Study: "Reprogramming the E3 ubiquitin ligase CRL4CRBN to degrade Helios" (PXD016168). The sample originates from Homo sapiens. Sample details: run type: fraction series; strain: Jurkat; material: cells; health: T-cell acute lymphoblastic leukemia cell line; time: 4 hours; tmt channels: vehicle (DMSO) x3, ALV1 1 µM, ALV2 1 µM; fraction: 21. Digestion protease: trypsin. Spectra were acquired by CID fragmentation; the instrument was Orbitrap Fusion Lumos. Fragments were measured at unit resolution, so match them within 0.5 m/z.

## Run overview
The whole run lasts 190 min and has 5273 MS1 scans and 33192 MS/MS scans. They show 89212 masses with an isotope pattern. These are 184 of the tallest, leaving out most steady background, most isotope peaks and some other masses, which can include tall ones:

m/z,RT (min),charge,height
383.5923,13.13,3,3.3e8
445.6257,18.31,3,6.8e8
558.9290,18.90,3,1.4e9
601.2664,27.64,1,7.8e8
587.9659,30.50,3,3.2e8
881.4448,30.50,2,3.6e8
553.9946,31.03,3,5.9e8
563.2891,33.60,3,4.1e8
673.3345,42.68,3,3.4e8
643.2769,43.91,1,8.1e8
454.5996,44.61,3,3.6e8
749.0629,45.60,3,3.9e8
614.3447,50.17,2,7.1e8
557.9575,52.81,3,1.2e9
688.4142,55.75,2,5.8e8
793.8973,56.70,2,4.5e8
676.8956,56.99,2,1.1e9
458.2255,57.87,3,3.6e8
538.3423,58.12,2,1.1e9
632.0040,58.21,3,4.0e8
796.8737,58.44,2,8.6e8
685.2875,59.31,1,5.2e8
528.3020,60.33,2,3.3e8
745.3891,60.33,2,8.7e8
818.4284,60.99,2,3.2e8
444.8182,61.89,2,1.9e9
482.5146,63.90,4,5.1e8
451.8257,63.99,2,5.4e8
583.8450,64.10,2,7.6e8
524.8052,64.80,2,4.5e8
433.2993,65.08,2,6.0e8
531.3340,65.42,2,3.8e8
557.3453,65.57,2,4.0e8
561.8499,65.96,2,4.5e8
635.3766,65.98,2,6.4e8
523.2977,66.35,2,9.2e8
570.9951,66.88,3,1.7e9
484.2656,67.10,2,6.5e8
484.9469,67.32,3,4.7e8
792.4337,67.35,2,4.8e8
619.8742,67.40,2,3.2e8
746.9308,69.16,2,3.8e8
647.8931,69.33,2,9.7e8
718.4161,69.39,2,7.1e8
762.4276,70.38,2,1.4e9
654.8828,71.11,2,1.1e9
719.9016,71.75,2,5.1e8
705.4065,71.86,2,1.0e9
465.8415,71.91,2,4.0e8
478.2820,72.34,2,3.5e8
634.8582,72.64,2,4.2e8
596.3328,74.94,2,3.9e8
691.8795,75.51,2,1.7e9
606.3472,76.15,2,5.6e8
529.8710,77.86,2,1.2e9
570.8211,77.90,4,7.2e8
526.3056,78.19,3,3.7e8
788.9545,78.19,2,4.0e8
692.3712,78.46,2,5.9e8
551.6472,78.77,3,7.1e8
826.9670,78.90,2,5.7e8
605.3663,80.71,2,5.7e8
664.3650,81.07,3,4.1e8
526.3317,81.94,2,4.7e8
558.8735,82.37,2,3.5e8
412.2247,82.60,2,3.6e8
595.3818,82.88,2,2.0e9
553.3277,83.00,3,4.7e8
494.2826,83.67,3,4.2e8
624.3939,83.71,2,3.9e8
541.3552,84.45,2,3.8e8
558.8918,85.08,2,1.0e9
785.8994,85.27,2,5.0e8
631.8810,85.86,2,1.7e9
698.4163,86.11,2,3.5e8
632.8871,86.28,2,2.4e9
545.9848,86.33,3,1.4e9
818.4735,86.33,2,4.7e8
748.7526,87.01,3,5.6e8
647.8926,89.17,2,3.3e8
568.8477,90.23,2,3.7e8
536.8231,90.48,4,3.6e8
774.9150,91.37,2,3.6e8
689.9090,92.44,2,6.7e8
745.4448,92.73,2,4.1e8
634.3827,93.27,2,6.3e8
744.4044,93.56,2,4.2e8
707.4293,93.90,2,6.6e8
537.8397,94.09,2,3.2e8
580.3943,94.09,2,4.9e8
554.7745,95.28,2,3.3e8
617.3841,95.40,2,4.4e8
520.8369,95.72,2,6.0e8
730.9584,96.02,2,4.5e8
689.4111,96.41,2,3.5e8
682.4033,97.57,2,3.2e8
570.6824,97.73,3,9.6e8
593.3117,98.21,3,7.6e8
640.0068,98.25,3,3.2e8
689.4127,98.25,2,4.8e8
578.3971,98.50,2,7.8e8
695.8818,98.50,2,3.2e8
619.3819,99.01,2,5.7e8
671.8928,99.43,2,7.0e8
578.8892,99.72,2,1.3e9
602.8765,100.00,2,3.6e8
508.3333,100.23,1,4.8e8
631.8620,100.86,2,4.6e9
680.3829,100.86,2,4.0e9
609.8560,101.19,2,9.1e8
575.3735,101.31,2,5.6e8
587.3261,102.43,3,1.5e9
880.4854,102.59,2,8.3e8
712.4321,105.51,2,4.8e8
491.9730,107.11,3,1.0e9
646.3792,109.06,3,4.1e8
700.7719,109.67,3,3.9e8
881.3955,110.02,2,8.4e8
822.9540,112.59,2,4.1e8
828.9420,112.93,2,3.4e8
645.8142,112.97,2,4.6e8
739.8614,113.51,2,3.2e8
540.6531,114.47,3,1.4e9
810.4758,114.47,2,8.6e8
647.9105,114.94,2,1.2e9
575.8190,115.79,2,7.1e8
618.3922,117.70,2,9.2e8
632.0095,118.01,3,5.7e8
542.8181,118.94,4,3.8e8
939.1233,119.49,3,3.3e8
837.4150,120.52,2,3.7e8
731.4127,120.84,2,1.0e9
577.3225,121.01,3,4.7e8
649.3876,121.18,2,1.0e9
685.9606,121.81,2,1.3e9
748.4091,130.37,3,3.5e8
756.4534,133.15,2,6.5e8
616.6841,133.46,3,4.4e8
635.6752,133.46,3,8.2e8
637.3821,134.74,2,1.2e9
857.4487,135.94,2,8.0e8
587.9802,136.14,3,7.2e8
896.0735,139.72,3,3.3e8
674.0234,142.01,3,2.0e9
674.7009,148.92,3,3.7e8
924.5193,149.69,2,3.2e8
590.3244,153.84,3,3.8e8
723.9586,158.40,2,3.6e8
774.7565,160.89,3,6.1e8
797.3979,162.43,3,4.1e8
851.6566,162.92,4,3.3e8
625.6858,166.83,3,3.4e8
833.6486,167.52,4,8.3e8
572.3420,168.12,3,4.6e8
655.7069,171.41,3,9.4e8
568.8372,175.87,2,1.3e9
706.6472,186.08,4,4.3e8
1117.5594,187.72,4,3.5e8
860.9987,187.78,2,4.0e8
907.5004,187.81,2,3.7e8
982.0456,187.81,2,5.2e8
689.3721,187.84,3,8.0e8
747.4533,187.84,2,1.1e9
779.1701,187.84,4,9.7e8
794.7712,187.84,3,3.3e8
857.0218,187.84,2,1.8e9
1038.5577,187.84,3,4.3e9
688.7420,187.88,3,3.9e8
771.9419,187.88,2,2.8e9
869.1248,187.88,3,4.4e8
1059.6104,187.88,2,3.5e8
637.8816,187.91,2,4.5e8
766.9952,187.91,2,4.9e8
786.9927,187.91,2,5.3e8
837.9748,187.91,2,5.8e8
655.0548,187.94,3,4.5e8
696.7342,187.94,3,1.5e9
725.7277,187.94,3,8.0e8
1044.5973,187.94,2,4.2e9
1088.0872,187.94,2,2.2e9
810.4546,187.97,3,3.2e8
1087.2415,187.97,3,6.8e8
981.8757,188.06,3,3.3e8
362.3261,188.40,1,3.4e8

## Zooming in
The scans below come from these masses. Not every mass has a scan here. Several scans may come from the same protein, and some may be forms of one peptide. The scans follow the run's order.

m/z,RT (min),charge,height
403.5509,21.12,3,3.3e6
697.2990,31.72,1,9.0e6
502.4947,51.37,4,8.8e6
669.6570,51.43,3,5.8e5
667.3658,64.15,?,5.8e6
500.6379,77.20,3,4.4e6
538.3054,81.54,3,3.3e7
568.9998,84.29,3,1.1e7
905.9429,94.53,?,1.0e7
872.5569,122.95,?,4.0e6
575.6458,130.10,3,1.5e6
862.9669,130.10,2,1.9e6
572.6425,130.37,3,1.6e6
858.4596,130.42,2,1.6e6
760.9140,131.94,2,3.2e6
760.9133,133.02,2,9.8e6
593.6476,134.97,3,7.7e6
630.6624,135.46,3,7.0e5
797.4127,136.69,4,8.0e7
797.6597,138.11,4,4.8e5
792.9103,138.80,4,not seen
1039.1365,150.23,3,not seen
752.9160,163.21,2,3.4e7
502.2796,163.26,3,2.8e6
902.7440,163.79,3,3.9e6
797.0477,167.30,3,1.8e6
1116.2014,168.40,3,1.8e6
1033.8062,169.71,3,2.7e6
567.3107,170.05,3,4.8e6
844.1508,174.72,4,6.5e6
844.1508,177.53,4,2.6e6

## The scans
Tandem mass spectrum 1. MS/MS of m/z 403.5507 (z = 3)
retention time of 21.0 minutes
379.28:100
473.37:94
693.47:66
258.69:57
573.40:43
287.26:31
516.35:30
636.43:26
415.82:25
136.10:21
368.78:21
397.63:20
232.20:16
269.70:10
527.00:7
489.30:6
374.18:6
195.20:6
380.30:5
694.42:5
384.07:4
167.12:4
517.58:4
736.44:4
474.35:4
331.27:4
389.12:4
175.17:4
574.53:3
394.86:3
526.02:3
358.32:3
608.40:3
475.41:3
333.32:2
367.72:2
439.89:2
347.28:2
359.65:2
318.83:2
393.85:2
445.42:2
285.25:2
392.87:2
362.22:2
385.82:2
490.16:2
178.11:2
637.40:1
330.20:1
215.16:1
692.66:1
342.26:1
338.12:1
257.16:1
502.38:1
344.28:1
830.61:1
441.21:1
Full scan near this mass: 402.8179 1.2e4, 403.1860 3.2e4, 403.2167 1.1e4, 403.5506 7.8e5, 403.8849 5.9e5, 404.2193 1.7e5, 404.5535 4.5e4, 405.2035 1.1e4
Matched peaks:
- y3, 379.28
- b3, 473.37
- b5, 693.47
- y4++, 258.69
- y5, 573.40
- y5++, 287.26
- y4, 516.35
- b4, 636.43
- b6++, 415.82
- imm Y, 136.10
- y6++, 368.78
- prec-H2O+++, 397.63
- y2, 232.20
- b7++, 489.30
- y3 13C, 380.30
- b5 13C, 694.42
- y6, 736.44
- b3 13C, 474.35
- b1, 331.27
- y1, 175.17
- y5 13C, 574.53
- y8++, 439.89
- b5++, 347.28
- b4++, 318.83
- a3, 445.42
- b4 13C, 637.40
Best hit: [TMT6plex]-TAAYGHFGR
Assignment confidence: 99%
Source protein: S-adenosylmethionine synthase isoform type-2 (MAT2A, P31153)

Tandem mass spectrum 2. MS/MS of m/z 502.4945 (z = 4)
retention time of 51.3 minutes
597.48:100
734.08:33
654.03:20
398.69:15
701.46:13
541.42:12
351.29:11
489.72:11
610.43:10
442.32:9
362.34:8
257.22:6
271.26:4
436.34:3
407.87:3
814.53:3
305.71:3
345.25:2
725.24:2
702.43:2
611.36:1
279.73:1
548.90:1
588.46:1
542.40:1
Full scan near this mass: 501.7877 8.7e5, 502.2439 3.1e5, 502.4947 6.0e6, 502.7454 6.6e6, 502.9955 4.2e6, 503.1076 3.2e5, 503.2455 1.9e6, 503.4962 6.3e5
Matched peaks:
- y9++, 597.48
- y11++, 734.08
- y10++, 654.03
- y9+++, 398.69
- b4, 701.46
- b3, 541.42
- b4++, 351.29
- y11+++, 489.72
- b2, 442.32
- y10+++, 436.34
- b5++, 407.87
- b5, 814.53
- b1, 345.25
- b4 13C, 702.43
- b3 13C, 542.40
Best hit: [TMT6plex]-DPVC[Carbamidomethyl]LPC[Carbamidomethyl]DHVHC[Carbamidomethyl]LR
Assignment confidence: 99%
Source protein: E3 ubiquitin-protein ligase RNF213 (RNF213, Q63HN8)

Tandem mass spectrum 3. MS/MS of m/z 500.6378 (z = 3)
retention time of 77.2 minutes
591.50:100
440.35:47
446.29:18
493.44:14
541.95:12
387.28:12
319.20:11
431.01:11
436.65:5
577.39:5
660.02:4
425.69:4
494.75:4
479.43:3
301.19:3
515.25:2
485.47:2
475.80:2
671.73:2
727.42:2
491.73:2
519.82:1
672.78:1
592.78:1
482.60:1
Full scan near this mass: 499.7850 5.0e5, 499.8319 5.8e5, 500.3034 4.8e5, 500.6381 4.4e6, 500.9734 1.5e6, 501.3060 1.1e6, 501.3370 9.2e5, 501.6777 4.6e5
Matched peaks:
- b7++, 591.50
- b8+++, 440.35
- b5++, 493.44
- b6++, 541.95
- b3++, 387.28
- y2, 319.20
- b4++, 436.65
- b8++, 660.02
- prec-H2O+++, 494.75
- y2-H2O, 301.19
- y4, 515.25
- y6, 727.42
Best hit: [TMT6plex]-K[TMT6plex]ADVIPVHY
Assignment confidence: 99%
Source protein: Tripeptidyl-peptidase 2 (TPP2, P29144)

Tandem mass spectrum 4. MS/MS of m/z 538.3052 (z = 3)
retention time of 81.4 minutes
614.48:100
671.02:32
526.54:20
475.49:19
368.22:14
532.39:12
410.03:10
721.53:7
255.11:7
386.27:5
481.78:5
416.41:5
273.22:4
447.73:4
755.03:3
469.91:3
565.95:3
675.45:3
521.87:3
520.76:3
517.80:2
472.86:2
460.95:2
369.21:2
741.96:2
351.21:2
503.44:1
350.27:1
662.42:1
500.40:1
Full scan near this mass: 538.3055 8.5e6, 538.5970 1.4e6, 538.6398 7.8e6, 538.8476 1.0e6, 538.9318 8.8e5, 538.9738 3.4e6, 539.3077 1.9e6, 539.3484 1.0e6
Matched peaks:
- y8++, 614.48
- y9++, 671.02
- y10-H2O+++, 475.49
- b4-H2O, 368.22
- prec-H2O+++, 532.39
- y8+++, 410.03
- y10++, 721.53
- b3-H2O, 255.11
- b4, 386.27
- y5++, 416.41
- b3, 273.22
- b8++, 469.91
- y7++, 565.95
- y4, 675.45
- y6++, 472.86
- b4-H2O 13C, 369.21
Best hit: NGTLPWLRPDSK[TMT6plex]
Assignment confidence: 99%
Source protein: S-adenosylmethionine synthase isoform type-2 (MAT2A, P31153)

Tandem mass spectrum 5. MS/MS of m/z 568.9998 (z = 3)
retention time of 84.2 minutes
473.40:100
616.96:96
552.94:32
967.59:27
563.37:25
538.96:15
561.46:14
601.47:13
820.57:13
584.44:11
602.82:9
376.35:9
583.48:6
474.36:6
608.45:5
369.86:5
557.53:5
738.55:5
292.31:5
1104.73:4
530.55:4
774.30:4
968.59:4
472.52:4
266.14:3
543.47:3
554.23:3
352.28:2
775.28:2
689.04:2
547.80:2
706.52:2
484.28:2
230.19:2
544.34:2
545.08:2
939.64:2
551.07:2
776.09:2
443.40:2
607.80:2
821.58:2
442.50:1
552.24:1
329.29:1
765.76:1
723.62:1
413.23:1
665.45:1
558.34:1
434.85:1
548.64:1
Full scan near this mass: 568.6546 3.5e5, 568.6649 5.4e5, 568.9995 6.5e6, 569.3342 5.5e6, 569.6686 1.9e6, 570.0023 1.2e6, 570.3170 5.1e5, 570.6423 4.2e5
Matched peaks:
- y2, 473.40
- b8++, 616.96
- b7++, 552.94
- b6, 967.59
- prec-H2O+++, 563.37
- y3, 601.47
- b5, 820.57
- y3-NH3, 584.44
- y1, 376.35
- y3-H2O, 583.48
- y2 13C, 474.36
- y4++, 369.86
- y4, 738.55
- b7, 1104.73
- b6 13C, 968.59
- b3, 543.47
- y9++, 689.04
- b4, 706.52
- b6++, 484.28
- b5 13C, 821.58
- b1, 329.29
Best hit: [TMT6plex]-VLTYNFHQPK[TMT6plex]
Assignment confidence: 99%
Source protein: Tripeptidyl-peptidase 2 (TPP2, P29144)

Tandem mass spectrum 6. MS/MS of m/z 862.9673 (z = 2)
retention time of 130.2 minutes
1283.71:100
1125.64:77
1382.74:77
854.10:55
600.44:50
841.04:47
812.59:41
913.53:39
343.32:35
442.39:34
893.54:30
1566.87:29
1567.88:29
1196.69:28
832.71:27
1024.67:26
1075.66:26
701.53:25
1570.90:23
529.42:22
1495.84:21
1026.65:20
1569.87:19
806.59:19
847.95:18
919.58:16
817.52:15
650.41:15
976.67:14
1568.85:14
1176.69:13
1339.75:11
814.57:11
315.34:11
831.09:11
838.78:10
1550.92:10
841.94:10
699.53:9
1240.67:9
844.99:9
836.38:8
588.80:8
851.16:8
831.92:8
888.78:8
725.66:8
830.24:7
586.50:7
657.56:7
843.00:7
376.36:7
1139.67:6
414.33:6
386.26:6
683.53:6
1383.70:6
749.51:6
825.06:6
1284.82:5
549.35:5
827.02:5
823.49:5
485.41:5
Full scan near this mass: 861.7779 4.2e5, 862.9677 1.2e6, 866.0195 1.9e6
Matched peaks:
- y12, 1283.71
- y10, 1125.64
- y13, 1382.74
- prec-H2O++, 854.10
- b4, 600.44
- b1, 343.32
- b2, 442.39
- y8, 893.54
- y11, 1196.69
- b6, 832.71
- y9, 1024.67
- b9, 1075.66
- b5, 701.53
- b3, 529.42
- y7, 806.59
- b7, 919.58
- y5, 650.41
- b8, 976.67
- b10, 1176.69
- b6-H2O, 814.57
- a1, 315.34
- b13, 1550.92
- a2, 414.33
- b5-H2O, 683.53
- y13 13C, 1383.70
- y6, 749.51
- y12 13C, 1284.82
- y4, 549.35
Best hit: [TMT6plex]-LVSATMSGVTTC[Carbamidomethyl]LR
Assignment confidence: 99%
Source protein: Tubulin beta-4B chain (TUBB4B, P68371) (or a close relative)

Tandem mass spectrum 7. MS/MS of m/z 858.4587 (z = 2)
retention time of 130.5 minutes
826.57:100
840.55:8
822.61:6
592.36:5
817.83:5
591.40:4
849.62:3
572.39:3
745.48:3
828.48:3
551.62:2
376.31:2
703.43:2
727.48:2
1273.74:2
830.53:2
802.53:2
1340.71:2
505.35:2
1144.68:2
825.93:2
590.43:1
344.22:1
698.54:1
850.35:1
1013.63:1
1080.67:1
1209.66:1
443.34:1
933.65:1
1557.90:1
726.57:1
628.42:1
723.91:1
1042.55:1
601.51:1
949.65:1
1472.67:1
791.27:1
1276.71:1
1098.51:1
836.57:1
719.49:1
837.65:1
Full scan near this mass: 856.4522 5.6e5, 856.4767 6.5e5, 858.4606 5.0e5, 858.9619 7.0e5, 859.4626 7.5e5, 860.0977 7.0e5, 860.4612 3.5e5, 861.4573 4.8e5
Matched peaks:
- a5, 822.61
- b3, 572.39
- y1, 376.31
- b4, 703.43
- b9, 1340.71
- y2, 505.35
- y4, 719.49
Best hit: [TMT6plex]-NVEMFM[Oxidation]TIEK[TMT6plex]
Assignment confidence: 90%
Source protein: SWI/SNF complex subunit SMARCC2 (SMARCC2, Q8TAQ2)

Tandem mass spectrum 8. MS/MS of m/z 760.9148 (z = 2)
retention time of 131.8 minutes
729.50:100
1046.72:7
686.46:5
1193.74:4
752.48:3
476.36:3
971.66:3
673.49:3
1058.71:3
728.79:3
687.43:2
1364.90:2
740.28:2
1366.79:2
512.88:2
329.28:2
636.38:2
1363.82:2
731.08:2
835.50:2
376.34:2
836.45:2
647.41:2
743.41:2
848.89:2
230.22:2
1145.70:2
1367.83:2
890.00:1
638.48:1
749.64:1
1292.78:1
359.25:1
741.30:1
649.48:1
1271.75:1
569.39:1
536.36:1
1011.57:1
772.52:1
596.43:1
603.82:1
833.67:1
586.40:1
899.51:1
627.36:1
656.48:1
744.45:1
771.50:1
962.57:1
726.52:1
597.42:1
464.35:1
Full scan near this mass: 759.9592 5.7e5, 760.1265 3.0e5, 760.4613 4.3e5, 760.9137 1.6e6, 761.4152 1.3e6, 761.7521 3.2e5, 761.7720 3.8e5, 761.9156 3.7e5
Matched peaks:
- y9-NH3, 1046.72
- b4, 686.46
- b4 13C, 687.43
Best hit: [TMT6plex]-EVIDM[Oxidation]ELSALR
Assignment confidence: 90%
Source protein: E3 ubiquitin-protein ligase RNF213 (RNF213, Q63HN8)

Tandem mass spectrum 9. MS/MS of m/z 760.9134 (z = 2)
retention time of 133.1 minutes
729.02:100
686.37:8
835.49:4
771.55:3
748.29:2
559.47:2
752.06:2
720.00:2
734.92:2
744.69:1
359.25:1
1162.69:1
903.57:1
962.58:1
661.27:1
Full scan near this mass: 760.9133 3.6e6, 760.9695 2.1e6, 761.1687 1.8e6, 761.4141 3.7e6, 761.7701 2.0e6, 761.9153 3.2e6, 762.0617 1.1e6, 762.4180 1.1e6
Matched peaks:
- b4, 686.37
- y7, 835.49
- y5, 559.47
- prec-H2O++, 752.06
- b6, 962.58
Best hit: [TMT6plex]-EVIDM[Oxidation]ELSALR
Assignment confidence: 90%
Source protein: E3 ubiquitin-protein ligase RNF213 (RNF213, Q63HN8)

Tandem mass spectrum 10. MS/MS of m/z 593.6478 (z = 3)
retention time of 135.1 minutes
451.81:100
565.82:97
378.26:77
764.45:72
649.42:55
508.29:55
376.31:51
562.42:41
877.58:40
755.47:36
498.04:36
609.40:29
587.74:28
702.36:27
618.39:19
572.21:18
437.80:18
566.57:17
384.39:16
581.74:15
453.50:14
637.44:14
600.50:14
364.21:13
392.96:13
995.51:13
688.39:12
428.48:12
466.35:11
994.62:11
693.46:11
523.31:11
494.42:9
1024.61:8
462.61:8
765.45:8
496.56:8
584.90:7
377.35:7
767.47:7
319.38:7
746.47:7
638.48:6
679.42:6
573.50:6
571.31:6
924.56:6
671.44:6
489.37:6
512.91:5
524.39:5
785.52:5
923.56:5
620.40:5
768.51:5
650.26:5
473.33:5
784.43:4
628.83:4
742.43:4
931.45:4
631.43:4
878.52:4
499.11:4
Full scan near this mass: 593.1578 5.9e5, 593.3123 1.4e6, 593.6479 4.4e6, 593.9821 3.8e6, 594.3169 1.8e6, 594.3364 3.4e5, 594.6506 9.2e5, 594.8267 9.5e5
Matched peaks:
- b5++, 451.81
- b7++, 565.82
- b4++, 378.26
- y4, 764.45
- y3, 649.42
- b6++, 508.29
- y1, 376.31
- y2, 562.42
- y5, 877.58
- b4, 755.47
- b8++, 609.40
- prec-H2O+++, 587.74
- b9++ or y9-H2O++, 702.36
- b3, 618.39
- y7++, 581.74
- b8-H2O++ or b3-H2O, 600.50
- b9-H2O++, 693.46
- y6, 1024.61
- y4 13C, 765.45
- y1 13C, 377.35
- y4-H2O, 746.47
- b2, 489.37
- y6++, 512.91
- y3 13C, 650.26
- y3-H2O, 631.43
- y5 13C, 878.52
Best hit: [TMT6plex]-QMEHFLDSWK[TMT6plex]
Assignment confidence: 99%
Source protein: E3 ubiquitin-protein ligase RNF213 (RNF213, Q63HN8)

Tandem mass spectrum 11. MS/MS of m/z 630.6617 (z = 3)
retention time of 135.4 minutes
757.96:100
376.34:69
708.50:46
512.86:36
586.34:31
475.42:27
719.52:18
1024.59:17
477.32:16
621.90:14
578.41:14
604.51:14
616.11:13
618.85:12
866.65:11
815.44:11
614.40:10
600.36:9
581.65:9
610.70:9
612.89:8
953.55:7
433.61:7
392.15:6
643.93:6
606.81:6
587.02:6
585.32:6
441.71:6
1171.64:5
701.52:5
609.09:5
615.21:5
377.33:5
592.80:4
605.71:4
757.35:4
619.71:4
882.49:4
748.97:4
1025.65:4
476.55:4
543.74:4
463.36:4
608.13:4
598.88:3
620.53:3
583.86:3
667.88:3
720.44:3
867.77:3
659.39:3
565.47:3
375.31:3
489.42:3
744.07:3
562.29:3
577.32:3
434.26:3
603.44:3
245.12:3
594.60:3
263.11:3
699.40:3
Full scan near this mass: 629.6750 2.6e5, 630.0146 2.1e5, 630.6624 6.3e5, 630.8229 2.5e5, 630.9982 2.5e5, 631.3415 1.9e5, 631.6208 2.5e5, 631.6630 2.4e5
Matched peaks:
- b11++, 757.96
- y1, 376.34
- b10++, 708.50
- b7++, 512.86
- b8++, 586.34
- y2, 475.42
- y4, 719.52
- b7, 1024.59
- b6++, 477.32
- y3, 604.51
- y5, 866.65
- b6, 953.55
- b9++, 643.93
- b8, 1171.64
- y4-H2O, 701.52
- y1 13C, 377.33
- y3 13C, 605.71
- b5, 882.49
- b11-H2O++, 748.97
- b7 13C, 1025.65
- y2 13C, 476.55
- y4 13C, 720.44
- y5 13C, 867.77
- a3, 565.47
- b10-H2O++, 699.40
Best hit: [TMT6plex]-SYIC[Carbamidomethyl]EAAFDEVK[TMT6plex]
Assignment confidence: 99%
Source protein: Lamina-associated polypeptide 2, isoform alpha (TMPO, P42166)

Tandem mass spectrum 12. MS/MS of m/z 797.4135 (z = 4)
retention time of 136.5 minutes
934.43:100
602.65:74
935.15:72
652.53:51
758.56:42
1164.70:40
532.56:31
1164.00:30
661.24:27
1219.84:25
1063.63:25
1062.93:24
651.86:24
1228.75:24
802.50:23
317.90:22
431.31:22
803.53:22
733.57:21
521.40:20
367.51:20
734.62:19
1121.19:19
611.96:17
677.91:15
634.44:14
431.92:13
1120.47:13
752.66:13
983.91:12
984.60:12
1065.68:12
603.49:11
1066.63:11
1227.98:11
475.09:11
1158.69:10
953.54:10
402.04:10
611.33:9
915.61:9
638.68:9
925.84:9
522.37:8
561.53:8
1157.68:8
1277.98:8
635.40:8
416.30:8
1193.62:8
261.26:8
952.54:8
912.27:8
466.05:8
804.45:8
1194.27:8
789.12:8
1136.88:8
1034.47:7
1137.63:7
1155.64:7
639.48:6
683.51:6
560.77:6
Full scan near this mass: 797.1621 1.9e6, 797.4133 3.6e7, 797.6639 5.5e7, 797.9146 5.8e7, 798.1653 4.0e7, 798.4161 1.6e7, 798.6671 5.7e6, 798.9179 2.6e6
Matched peaks:
- y17++, 934.43
- y26+++, 935.15
- b8++, 532.56
- y22++, 1164.00
- b11++, 661.24
- b8, 1063.63
- y20++, 1062.93
- y12, 1228.75
- y7, 802.50
- b4++, 317.90
- b6++, 431.31
- b5, 733.57
- b3, 521.40
- b5++, 367.51
- b4, 634.44
- y18++, 983.91
- y23++, 1227.98
- b7++, 475.09
- b10++, 611.33
- y8, 915.61
- b3 13C, 522.37
- y11, 1157.68
- y3, 416.30
- b3++, 261.26
- b20++, 1136.88
- y13++, 683.51
- b9++, 560.77
Best hit: [TMT6plex]-GPHLVQSDGTVPFWAHAGNAIPSSDQIR
Assignment confidence: 99%
Source protein: Protein ERGIC-53 (LMAN1, P49257)

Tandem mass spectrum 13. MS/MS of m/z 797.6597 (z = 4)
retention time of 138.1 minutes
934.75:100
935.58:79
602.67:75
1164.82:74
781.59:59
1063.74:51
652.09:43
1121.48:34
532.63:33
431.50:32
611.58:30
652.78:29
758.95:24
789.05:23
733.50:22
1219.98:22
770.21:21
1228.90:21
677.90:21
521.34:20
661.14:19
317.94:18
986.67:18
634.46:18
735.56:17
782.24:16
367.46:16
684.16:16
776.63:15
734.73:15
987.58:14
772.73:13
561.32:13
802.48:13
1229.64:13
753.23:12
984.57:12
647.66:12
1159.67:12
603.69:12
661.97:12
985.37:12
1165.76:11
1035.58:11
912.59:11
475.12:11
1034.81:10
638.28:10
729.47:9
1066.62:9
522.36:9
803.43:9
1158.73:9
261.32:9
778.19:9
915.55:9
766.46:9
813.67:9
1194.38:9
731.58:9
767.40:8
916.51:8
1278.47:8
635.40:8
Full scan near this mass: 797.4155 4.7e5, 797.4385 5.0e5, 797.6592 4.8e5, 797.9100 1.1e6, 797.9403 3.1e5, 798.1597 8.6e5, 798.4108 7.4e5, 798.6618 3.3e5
Relative to scan 12, this peptide measures about 0.98 Da heavier. Recurring here: scan 12's b6++, b7++, b8++, b10++, b11++, y7, y8 and y17++.
Matched peaks:
- y17++, 934.75
- b8++, 532.63
- b6++, 431.50
- b10++, 611.58
- b5, 733.50
- b3, 521.34
- b11++, 661.14
- b4++, 317.94
- y9, 986.67
- b4, 634.46
- b5++, 367.46
- y9 13C, 987.58
- y7, 802.48
- y12, 1229.64
- b7++, 475.12
- y19++, 1034.81
- b3 13C, 522.36
- y11, 1158.73
- b3++, 261.32
- y8, 915.55
- b4 13C, 635.40
Best hit: [TMT6plex]-GPHLVQSDGTVPFWAHAGN[Deamidated]AIPSSDQIR
Assignment confidence: 70%
Other candidates: [TMT6plex]-GPHLVQSDGTVPFWAHAGNAIPSSDQ[Deamidated]IR (prob. 20%)
Too few site-determining ions to place the modification firmly.
Source protein: Protein ERGIC-53 (LMAN1, P49257)

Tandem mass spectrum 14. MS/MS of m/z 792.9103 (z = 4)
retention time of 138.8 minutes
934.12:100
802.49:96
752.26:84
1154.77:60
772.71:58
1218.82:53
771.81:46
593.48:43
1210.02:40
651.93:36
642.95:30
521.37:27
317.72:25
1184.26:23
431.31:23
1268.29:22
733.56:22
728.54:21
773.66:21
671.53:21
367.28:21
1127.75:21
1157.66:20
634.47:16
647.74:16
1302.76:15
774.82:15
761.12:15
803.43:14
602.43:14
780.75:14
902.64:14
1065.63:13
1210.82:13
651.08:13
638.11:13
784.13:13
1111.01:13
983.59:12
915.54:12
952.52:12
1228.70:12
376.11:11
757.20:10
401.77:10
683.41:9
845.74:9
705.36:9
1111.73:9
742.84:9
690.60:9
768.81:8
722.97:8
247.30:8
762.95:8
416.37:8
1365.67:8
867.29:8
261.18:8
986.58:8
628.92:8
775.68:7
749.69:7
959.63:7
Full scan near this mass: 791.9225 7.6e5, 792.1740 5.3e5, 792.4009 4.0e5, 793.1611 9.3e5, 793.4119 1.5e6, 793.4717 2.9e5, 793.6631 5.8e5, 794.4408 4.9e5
Matched peaks:
- y17++, 934.12
- y7, 802.49
- b20+++, 752.26
- y22++, 1154.77
- y23++, 1218.82
- b11++, 651.93
- b3, 521.37
- b4++, 317.72
- b21++, 1184.26
- b6++, 431.31
- y24++, 1268.29
- b5, 733.56
- b5++ or b2-NH3, 367.28
- b20++, 1127.75
- y11, 1157.66
- b4, 634.47
- b11, 1302.76
- y7 13C, 803.43
- b10++, 602.43
- b15++, 902.64
- y21++, 1111.01
- y18++, 983.59
- y8, 915.54
- y12, 1228.70
- y7++, 401.77
- y13++, 683.41
- y6, 705.36
- b18+++, 690.60
- y3, 416.37
- y13, 1365.67
- b14++, 867.29
- b3++, 261.18
- y9, 986.58
Best hit: [TMT6plex]-GPHLVQSD[Dehydrated]GTVPFWAHAGNAIPSSDQIR
Assignment confidence: 45%
Other candidates: [TMT6plex]-GPHLVQSDGT[Dehydrated]VPFWAHAGNAIPSSDQIR (prob. 30%); [TMT6plex]-GPHLVQS[Dehydrated]DGTVPFWAHAGNAIPSSDQIR (prob. 10%)
Too few site-determining ions to place the modification firmly.
Source protein: Protein ERGIC-53 (LMAN1, P49257)

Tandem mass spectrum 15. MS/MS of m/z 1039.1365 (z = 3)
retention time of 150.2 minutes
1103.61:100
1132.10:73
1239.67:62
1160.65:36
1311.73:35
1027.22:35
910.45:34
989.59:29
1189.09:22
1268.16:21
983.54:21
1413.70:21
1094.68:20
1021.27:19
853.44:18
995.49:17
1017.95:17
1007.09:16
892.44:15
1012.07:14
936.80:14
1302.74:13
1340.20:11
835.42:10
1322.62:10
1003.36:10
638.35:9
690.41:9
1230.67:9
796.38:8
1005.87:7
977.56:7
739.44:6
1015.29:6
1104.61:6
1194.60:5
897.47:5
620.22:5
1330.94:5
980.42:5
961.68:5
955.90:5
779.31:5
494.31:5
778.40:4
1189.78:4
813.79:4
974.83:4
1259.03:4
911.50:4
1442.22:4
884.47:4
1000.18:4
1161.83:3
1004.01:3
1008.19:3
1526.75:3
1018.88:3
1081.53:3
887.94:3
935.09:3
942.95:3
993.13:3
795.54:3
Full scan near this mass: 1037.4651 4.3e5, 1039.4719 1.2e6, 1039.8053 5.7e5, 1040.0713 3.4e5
Matched peaks:
- b17++, 1103.61
- b18++, 1132.10
- b21++, 1239.67
- b19++, 1160.65
- b23++, 1311.73
- y11, 910.45
- b20++, 1189.09
- b22++, 1268.16
- b25++, 1413.70
- b17-H2O++, 1094.68
- y10, 853.44
- y21++, 1017.95
- y11-H2O, 892.44
- b23-H2O++, 1302.74
- b24++, 1340.20
- y10-H2O, 835.42
- b9, 1322.62
- b15++, 1003.36
- y7, 638.35
- b10++, 690.41
- b21-H2O++, 1230.67
- y9, 796.38
- y8, 739.44
- b8, 1194.60
- y19++, 897.47
- y20++, 961.68
- y5, 494.31
- y11 13C, 911.50
- b26++, 1442.22
- b11, 1526.75
- b7, 1081.53
- b14++, 935.09
- y17++, 795.54
Best hit: [TMT6plex]-EAESC[Carbamidomethyl]DC[Carbamidomethyl]LQGFQLTHSLGGGTGSGM[Oxidation]GTL
Assignment confidence: 99%
Source protein: Tubulin beta-4B chain (TUBB4B, P68371) (or a close relative)

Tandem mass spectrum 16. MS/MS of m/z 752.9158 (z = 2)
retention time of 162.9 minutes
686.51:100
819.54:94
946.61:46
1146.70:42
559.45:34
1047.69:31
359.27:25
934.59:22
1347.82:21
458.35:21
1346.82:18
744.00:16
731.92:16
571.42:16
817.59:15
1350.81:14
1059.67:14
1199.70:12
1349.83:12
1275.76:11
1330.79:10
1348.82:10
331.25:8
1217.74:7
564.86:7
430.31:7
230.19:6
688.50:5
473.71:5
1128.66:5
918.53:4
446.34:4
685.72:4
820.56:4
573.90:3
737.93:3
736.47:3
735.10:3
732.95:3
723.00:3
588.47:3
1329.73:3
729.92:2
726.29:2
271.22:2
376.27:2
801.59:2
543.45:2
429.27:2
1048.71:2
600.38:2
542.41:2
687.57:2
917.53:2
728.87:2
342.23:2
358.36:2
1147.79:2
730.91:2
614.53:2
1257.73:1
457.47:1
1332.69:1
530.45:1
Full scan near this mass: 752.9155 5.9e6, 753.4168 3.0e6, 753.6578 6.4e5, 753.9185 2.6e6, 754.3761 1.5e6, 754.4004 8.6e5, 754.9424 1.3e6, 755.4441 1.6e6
Against scan 9, the neutral mass is about 16.00 Da lighter. The peaks in common include that scan's b4 and y5. Shifted by that mass: scan 9's b6 to 946.61, y7 to 819.54.
Matched peaks:
- b4, 686.51
- y7, 819.54
- b6, 946.61
- y10, 1146.70
- y5, 559.45
- y9, 1047.69
- b1 or y3, 359.27
- y8, 934.59
- b2, 458.35
- prec-H2O++, 744.00
- b3, 571.42
- b5, 817.59
- b7, 1059.67
- b9-H2O, 1199.70
- b10, 1330.79
- a1, 331.25
- b9, 1217.74
- y10-H2O++, 564.86
- a2, 430.31
- y6, 688.50
- a6, 918.53
- y4, 446.34
- y7 13C, 820.56
- y10++, 573.90
- y7-H2O, 801.59
- a3, 543.45
- y4-NH3, 429.27
- y9 13C, 1048.71
- b4 13C, 687.57
- y10 13C, 1147.79
Best hit: [TMT6plex]-EVIDMELSALR
Assignment confidence: 99%
Source protein: E3 ubiquitin-protein ligase RNF213 (RNF213, Q63HN8)

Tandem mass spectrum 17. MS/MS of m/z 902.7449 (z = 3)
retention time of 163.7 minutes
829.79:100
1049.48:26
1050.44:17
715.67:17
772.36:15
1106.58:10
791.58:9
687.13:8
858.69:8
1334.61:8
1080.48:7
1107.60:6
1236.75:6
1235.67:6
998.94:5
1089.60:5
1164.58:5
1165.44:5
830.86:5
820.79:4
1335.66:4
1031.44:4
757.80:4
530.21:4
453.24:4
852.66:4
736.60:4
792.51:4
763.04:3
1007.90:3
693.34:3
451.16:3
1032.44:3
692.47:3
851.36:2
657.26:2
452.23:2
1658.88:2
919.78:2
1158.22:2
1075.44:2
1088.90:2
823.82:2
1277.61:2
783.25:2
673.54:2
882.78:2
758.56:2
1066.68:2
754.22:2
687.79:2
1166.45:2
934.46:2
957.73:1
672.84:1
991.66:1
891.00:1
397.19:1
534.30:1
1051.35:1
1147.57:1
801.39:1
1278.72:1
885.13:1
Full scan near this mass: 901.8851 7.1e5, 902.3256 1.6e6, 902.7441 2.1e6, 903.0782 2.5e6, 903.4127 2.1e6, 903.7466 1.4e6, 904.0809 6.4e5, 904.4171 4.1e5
Matched peaks:
- b12++ or b20+++, 829.79
- y10, 1049.48
- y10 13C, 1050.44
- b10++ or y20+++, 715.67
- b18+++ or b11++, 772.36
- b7, 1106.58
- b4, 791.58
- b9++, 687.13
- y16++ or b21+++, 858.69
- y13, 1334.61
- b7 13C, 1107.60
- b8, 1235.67
- y11, 1164.58
- y13 13C, 1335.66
- y10-H2O, 1031.44
- y5, 530.21
- y14++, 736.60
- b4 13C, 792.51
- b11-H2O++, 763.04
- y6, 693.34
- y10-H2O 13C, 1032.44
- b3, 692.47
- y8, 851.36
- y12, 1277.61
- y12 13C, 1278.72
Best hit: [TMT6plex]-FWEVISDEHGIDPTGTYHGDSD
Assignment confidence: 99%
Source protein: Tubulin beta-4B chain (TUBB4B, P68371) (or a close relative)

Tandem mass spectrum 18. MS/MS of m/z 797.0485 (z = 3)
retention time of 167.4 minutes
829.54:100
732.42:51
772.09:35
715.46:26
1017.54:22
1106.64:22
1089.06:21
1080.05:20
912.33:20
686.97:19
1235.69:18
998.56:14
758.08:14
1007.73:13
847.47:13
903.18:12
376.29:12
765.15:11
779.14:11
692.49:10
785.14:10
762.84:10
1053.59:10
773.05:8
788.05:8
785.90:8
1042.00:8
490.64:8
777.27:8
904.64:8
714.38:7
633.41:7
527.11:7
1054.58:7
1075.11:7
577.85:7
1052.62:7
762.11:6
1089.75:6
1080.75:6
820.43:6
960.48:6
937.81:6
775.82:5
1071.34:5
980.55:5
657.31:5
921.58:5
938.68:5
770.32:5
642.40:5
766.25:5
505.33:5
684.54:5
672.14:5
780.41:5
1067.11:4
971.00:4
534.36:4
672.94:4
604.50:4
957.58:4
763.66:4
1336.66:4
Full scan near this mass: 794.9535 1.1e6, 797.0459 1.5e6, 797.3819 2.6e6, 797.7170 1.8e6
Compared with scan 17, this peptide measures about 317.09 Da lighter. Recurring here: that scan's b3, b7, b8 and b9++. Shifted by that mass: scan 17's y6 to 376.29 (y3 here), y8 to 534.36 (y5 here), y10 to 732.42 (y7 here), y11 to 847.47 (y8 here), y12 to 960.48 (y9 here).
Matched peaks:
- b12++, 829.54
- y7, 732.42
- b11++, 772.09
- b10++, 715.46
- y10, 1017.54
- b7, 1106.64
- b17++, 1089.06
- b17-H2O++, 1080.05
- b9++, 686.97
- b8, 1235.69
- b16++, 1007.73
- y8, 847.47
- y3, 376.29
- b3, 692.49
- b5, 904.64
- y7-H2O, 714.38
- y11++, 577.85
- y9, 960.48
- y12++, 642.40
- y5, 534.36
Best hit: [TMT6plex]-FWEVISDEHGIDPTGTYHG
Assignment confidence: 99%
Source protein: Tubulin beta-4B chain (TUBB4B, P68371) (or a close relative)

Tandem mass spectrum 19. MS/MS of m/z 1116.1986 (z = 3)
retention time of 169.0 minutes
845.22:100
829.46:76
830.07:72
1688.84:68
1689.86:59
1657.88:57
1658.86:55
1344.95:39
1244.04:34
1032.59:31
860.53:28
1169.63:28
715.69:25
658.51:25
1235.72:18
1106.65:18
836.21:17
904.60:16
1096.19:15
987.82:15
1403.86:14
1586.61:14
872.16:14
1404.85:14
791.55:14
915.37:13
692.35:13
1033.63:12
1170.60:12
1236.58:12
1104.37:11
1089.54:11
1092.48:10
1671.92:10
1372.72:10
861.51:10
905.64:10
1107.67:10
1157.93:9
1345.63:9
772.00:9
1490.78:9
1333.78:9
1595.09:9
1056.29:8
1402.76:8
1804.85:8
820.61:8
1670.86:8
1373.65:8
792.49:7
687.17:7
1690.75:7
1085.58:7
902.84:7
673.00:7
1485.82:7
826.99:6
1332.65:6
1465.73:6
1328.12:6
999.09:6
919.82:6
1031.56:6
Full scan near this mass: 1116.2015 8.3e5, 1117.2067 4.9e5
Matched peaks: none made
Best hit: no peptide assigned

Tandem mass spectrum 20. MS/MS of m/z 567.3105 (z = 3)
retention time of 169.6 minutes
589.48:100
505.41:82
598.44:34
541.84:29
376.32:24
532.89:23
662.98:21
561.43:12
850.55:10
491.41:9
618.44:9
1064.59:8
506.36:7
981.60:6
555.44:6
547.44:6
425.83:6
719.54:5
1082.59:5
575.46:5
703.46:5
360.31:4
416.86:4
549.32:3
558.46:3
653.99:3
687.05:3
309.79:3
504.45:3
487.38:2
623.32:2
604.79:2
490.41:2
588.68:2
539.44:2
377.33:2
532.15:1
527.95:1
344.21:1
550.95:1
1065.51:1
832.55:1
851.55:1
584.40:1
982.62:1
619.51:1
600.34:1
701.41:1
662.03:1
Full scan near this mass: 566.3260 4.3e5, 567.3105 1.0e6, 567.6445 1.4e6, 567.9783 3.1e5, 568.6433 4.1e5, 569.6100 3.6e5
Compared with scan 7, this peptide measures about 15.99 Da lighter. Shared peaks include scan 7's b4, y1, y2 and y4.
Matched peaks:
- b8-H2O++, 589.48
- y2, 505.41
- b8++, 598.44
- b7++, 541.84
- y1, 376.32
- b7-H2O++, 532.89
- b9++, 662.98
- prec-H2O+++, 561.43
- y5 or b5, 850.55
- b6++, 491.41
- y3, 618.44
- b7-H2O, 1064.59
- y2 13C, 506.36
- b6, 981.60
- b3-NH3, 555.44
- y4, 719.54
- b7, 1082.59
- b4, 703.46
- y4++, 360.31
- b9-H2O++, 653.99
- y3++, 309.79
- y2-H2O, 487.38
- y1 13C, 377.33
- b7-H2O 13C, 1065.51
- b6 13C, 982.62
- y3 13C, 619.51
Best hit: [TMT6plex]-NVEMFMTIEK[TMT6plex]
Assignment confidence: 99%
Source protein: SWI/SNF complex subunit SMARCC2 (SMARCC2, Q8TAQ2)

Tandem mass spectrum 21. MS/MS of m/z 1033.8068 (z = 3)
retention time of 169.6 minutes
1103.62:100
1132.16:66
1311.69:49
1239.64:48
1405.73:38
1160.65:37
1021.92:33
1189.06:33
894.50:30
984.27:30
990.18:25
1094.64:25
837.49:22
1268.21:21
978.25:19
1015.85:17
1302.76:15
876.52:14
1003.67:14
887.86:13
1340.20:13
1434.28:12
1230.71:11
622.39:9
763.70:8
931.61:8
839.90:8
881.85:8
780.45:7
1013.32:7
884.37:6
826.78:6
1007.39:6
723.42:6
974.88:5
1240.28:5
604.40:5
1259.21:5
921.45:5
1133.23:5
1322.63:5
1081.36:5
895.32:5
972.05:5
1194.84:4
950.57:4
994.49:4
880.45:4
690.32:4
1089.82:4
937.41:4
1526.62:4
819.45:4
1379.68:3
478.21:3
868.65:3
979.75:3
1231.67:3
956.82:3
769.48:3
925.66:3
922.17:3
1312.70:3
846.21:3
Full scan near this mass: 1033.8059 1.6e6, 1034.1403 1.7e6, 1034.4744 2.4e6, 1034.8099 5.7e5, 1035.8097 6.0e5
Against scan 15, the neutral mass is about 15.99 Da lighter. Recurring here: that scan's b17++, b18++, b19++, b20++, b21++, b22++, b23++ and b24++. Shifted by that mass, divided by the ion's charge: scan 15's b25++ to 1405.73, b26++ to 1434.28, y5 to 478.21, y7 to 622.39, y9 to 780.45.
Matched peaks:
- b17++, 1103.62
- b18++, 1132.16
- b23++, 1311.69
- b21++, 1239.64
- b25++, 1405.73
- b19++, 1160.65
- b20++, 1189.06
- y11, 894.50
- y13, 1094.64
- y10, 837.49
- b22++, 1268.21
- b23-H2O++, 1302.76
- y11-H2O, 876.52
- b15++, 1003.67
- b24++, 1340.20
- b26++, 1434.28
- b21-H2O++, 1230.71
- y7, 622.39
- y9, 780.45
- y7-H2O, 604.40
- b6, 921.45
- b9, 1322.63
- y11 13C, 895.32
- b11, 1526.62
- y10-H2O, 819.45
- b10, 1379.68
- y5, 478.21
Best hit: [TMT6plex]-EAESC[Carbamidomethyl]DC[Carbamidomethyl]LQGFQLTHSLGGGTGSGMGTL
Assignment confidence: 99%
Source protein: Tubulin beta-4B chain (TUBB4B, P68371) (or a close relative)

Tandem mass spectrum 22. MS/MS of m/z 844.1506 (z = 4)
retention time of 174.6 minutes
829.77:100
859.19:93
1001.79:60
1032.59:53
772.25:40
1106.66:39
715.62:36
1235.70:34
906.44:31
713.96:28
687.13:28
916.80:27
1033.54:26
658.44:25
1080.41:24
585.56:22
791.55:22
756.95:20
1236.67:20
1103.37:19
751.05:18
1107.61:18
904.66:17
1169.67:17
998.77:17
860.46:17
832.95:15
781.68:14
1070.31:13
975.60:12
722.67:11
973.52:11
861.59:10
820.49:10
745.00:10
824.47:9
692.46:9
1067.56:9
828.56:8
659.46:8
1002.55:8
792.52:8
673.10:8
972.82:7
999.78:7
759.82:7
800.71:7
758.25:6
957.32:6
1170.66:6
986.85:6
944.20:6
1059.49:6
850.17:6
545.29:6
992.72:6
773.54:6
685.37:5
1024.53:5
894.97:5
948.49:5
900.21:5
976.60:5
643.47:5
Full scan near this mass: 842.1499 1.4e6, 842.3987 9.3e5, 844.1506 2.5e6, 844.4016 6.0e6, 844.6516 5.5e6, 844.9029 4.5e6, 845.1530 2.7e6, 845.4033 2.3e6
Compared with scan 17, the neutral mass is about 667.36 Da heavier. The peaks in common include scan 17's b3, b4, b7 and b9++. Shifted by that mass, divided by the ion's charge: that scan's y14++ to 1070.31 (y19++ here).
Matched peaks:
- b12++, 829.77
- y15++, 859.19
- y18++, 1001.79
- y9, 1032.59
- b11++, 772.25
- b7, 1106.66
- b10++, 715.62
- b8 or y22++, 1235.70
- b22+++, 906.44
- y19+++, 713.96
- b9++, 687.13
- y16++, 916.80
- y9 13C, 1033.54
- y5, 658.44
- y10++, 585.56
- b4, 791.55
- y20+++, 756.95
- b17++, 1103.37
- b7 13C, 1107.61
- b5, 904.66
- y10, 1169.67
- y7, 860.46
- y19++, 1070.31
- y8, 975.60
- y7 13C, 861.59
- b3, 692.46
- b26+++, 1067.56
- y5 13C, 659.46
- b4 13C, 792.52
- y10 13C, 1170.66
- y8 13C, 976.60
Best hit: [TMT6plex]-FWEVISDEHGIDPTGT[Formyl]YHGDSDLQLER
Assignment confidence: 70%
Other candidates: [TMT6plex]-FWEVISDEHGIDPT[Formyl]GTYHGDSDLQLER (prob. 15%)
Too few site-determining ions to place the modification firmly.
Source protein: Tubulin beta-4B chain (TUBB4B, P68371) (or a close relative)

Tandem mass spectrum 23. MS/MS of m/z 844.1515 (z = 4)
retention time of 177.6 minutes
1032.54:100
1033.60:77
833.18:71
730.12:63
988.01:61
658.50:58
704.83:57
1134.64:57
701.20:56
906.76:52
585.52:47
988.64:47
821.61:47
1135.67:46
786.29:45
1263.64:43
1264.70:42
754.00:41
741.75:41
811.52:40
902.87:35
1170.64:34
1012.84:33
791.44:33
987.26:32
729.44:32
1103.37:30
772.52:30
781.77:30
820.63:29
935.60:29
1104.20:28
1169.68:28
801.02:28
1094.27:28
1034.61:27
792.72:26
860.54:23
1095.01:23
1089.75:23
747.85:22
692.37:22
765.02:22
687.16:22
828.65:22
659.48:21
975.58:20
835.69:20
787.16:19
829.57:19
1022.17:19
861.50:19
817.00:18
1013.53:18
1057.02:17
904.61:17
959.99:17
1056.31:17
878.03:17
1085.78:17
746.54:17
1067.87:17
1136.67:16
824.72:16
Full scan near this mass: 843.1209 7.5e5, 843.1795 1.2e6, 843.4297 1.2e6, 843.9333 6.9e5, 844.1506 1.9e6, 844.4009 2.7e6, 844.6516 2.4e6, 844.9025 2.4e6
Matched peaks:
- y9, 1032.54
- y9 13C, 1033.60
- y5, 658.50
- b7, 1134.64
- b7 13C, 1135.67
- b8, 1263.64
- b8 13C, 1264.70
- y16++, 902.87
- b4, 791.44
- b10++, 729.44
- b17++, 1103.37
- y10, 1169.68
- b17-H2O++, 1094.27
- y7, 860.54
- b3, 692.37
- y5 13C, 659.48
- y8, 975.58
- b5, 904.61
- y19++, 1056.31
Best hit: [TMT6plex]-FWEVIS[Formyl]DEHGIDPTGTYHGDSDLQLER
Assignment confidence: 85%
Source protein: Tubulin beta-4B chain (TUBB4B, P68371) (or a close relative)

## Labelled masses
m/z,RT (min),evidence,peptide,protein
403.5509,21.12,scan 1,[TMT6plex]-TAAYGHFGR,MAT2A
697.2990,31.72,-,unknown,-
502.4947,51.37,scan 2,[TMT6plex]-DPVC[Carbamidomethyl]LPC[Carbamidomethyl]DHVHC[Carbamidomethyl]LR,RNF213
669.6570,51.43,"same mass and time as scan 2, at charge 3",[TMT6plex]-DPVC[Carbamidomethyl]LPC[Carbamidomethyl]DHVHC[Carbamidomethyl]LR,RNF213
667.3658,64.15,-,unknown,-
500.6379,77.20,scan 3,[TMT6plex]-K[TMT6plex]ADVIPVHY,TPP2
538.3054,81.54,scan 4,NGTLPWLRPDSK[TMT6plex],MAT2A
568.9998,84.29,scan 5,[TMT6plex]-VLTYNFHQPK[TMT6plex],TPP2
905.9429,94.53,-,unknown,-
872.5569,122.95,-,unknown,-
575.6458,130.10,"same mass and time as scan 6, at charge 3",[TMT6plex]-LVSATMSGVTTC[Carbamidomethyl]LR,TUBB4B (or a close relative)
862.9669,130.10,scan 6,[TMT6plex]-LVSATMSGVTTC[Carbamidomethyl]LR,TUBB4B (or a close relative)
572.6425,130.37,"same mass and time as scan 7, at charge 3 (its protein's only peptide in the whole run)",[TMT6plex]-NVEMFM[Oxidation]TIEK[TMT6plex],SMARCC2 (rests on one peptide)
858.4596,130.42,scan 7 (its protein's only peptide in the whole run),[TMT6plex]-NVEMFM[Oxidation]TIEK[TMT6plex],SMARCC2 (rests on one peptide)
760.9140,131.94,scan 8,[TMT6plex]-EVIDM[Oxidation]ELSALR,RNF213
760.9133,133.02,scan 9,[TMT6plex]-EVIDM[Oxidation]ELSALR,RNF213
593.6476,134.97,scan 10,[TMT6plex]-QMEHFLDSWK[TMT6plex],RNF213
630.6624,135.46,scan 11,[TMT6plex]-SYIC[Carbamidomethyl]EAAFDEVK[TMT6plex],TMPO
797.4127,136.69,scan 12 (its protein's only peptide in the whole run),[TMT6plex]-GPHLVQSDGTVPFWAHAGNAIPSSDQIR,LMAN1 (rests on one peptide)
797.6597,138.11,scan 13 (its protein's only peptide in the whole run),[TMT6plex]-GPHLVQSDGTVPFWAHAGN[Deamidated]AIPSSDQIR (site uncertain),LMAN1 (rests on one peptide)
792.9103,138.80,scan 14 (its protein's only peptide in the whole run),[TMT6plex]-GPHLVQSD[Dehydrated]GTVPFWAHAGNAIPSSDQIR (site uncertain),LMAN1 (rests on one peptide)
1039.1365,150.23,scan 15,[TMT6plex]-EAESC[Carbamidomethyl]DC[Carbamidomethyl]LQGFQLTHSLGGGTGSGM[Oxidation]GTL,TUBB4B (or a close relative)
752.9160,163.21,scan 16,[TMT6plex]-EVIDMELSALR,RNF213
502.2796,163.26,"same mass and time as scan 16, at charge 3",[TMT6plex]-EVIDMELSALR,RNF213
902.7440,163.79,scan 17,[TMT6plex]-FWEVISDEHGIDPTGTYHGDSD,TUBB4B (or a close relative)
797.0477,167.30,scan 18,[TMT6plex]-FWEVISDEHGIDPTGTYHG,TUBB4B (or a close relative)
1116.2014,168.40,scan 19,unknown,-
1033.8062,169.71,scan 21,[TMT6plex]-EAESC[Carbamidomethyl]DC[Carbamidomethyl]LQGFQLTHSLGGGTGSGMGTL,TUBB4B (or a close relative)
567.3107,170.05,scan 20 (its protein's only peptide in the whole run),[TMT6plex]-NVEMFMTIEK[TMT6plex],SMARCC2 (rests on one peptide)
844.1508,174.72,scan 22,[TMT6plex]-FWEVISDEHGIDPTGT[Formyl]YHGDSDLQLER (site uncertain),TUBB4B (or a close relative)
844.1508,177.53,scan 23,[TMT6plex]-FWEVIS[Formyl]DEHGIDPTGTYHGDSDLQLER,TUBB4B (or a close relative)

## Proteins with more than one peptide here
- Scans 1 and 4: 2 peptides of S-adenosylmethionine synthase isoform type-2 (MAT2A, P31153). These scans cover residues 170-181 and 374-382 of its 395 residues.
- Scans 2, 8, 9, 10 and 16: 3 peptides of E3 ubiquitin-protein ligase RNF213 (RNF213, Q63HN8). These scans cover residues 1679-1688, 2137-2147 and 4006-4019 of its 5207 residues.
- Scans 3 and 5: 2 peptides of Tripeptidyl-peptidase 2 (TPP2, P29144). These scans cover residues 823-832 and 983-991 of its 1249 residues.
- Scans 6, 15, 17, 18, 21, 22 and 23: 5 peptides of Tubulin beta-4B chain (TUBB4B, P68371). These scans cover residues 20-46, 123-150 and 228-241 of its 445 residues. Each could also come from a close relative.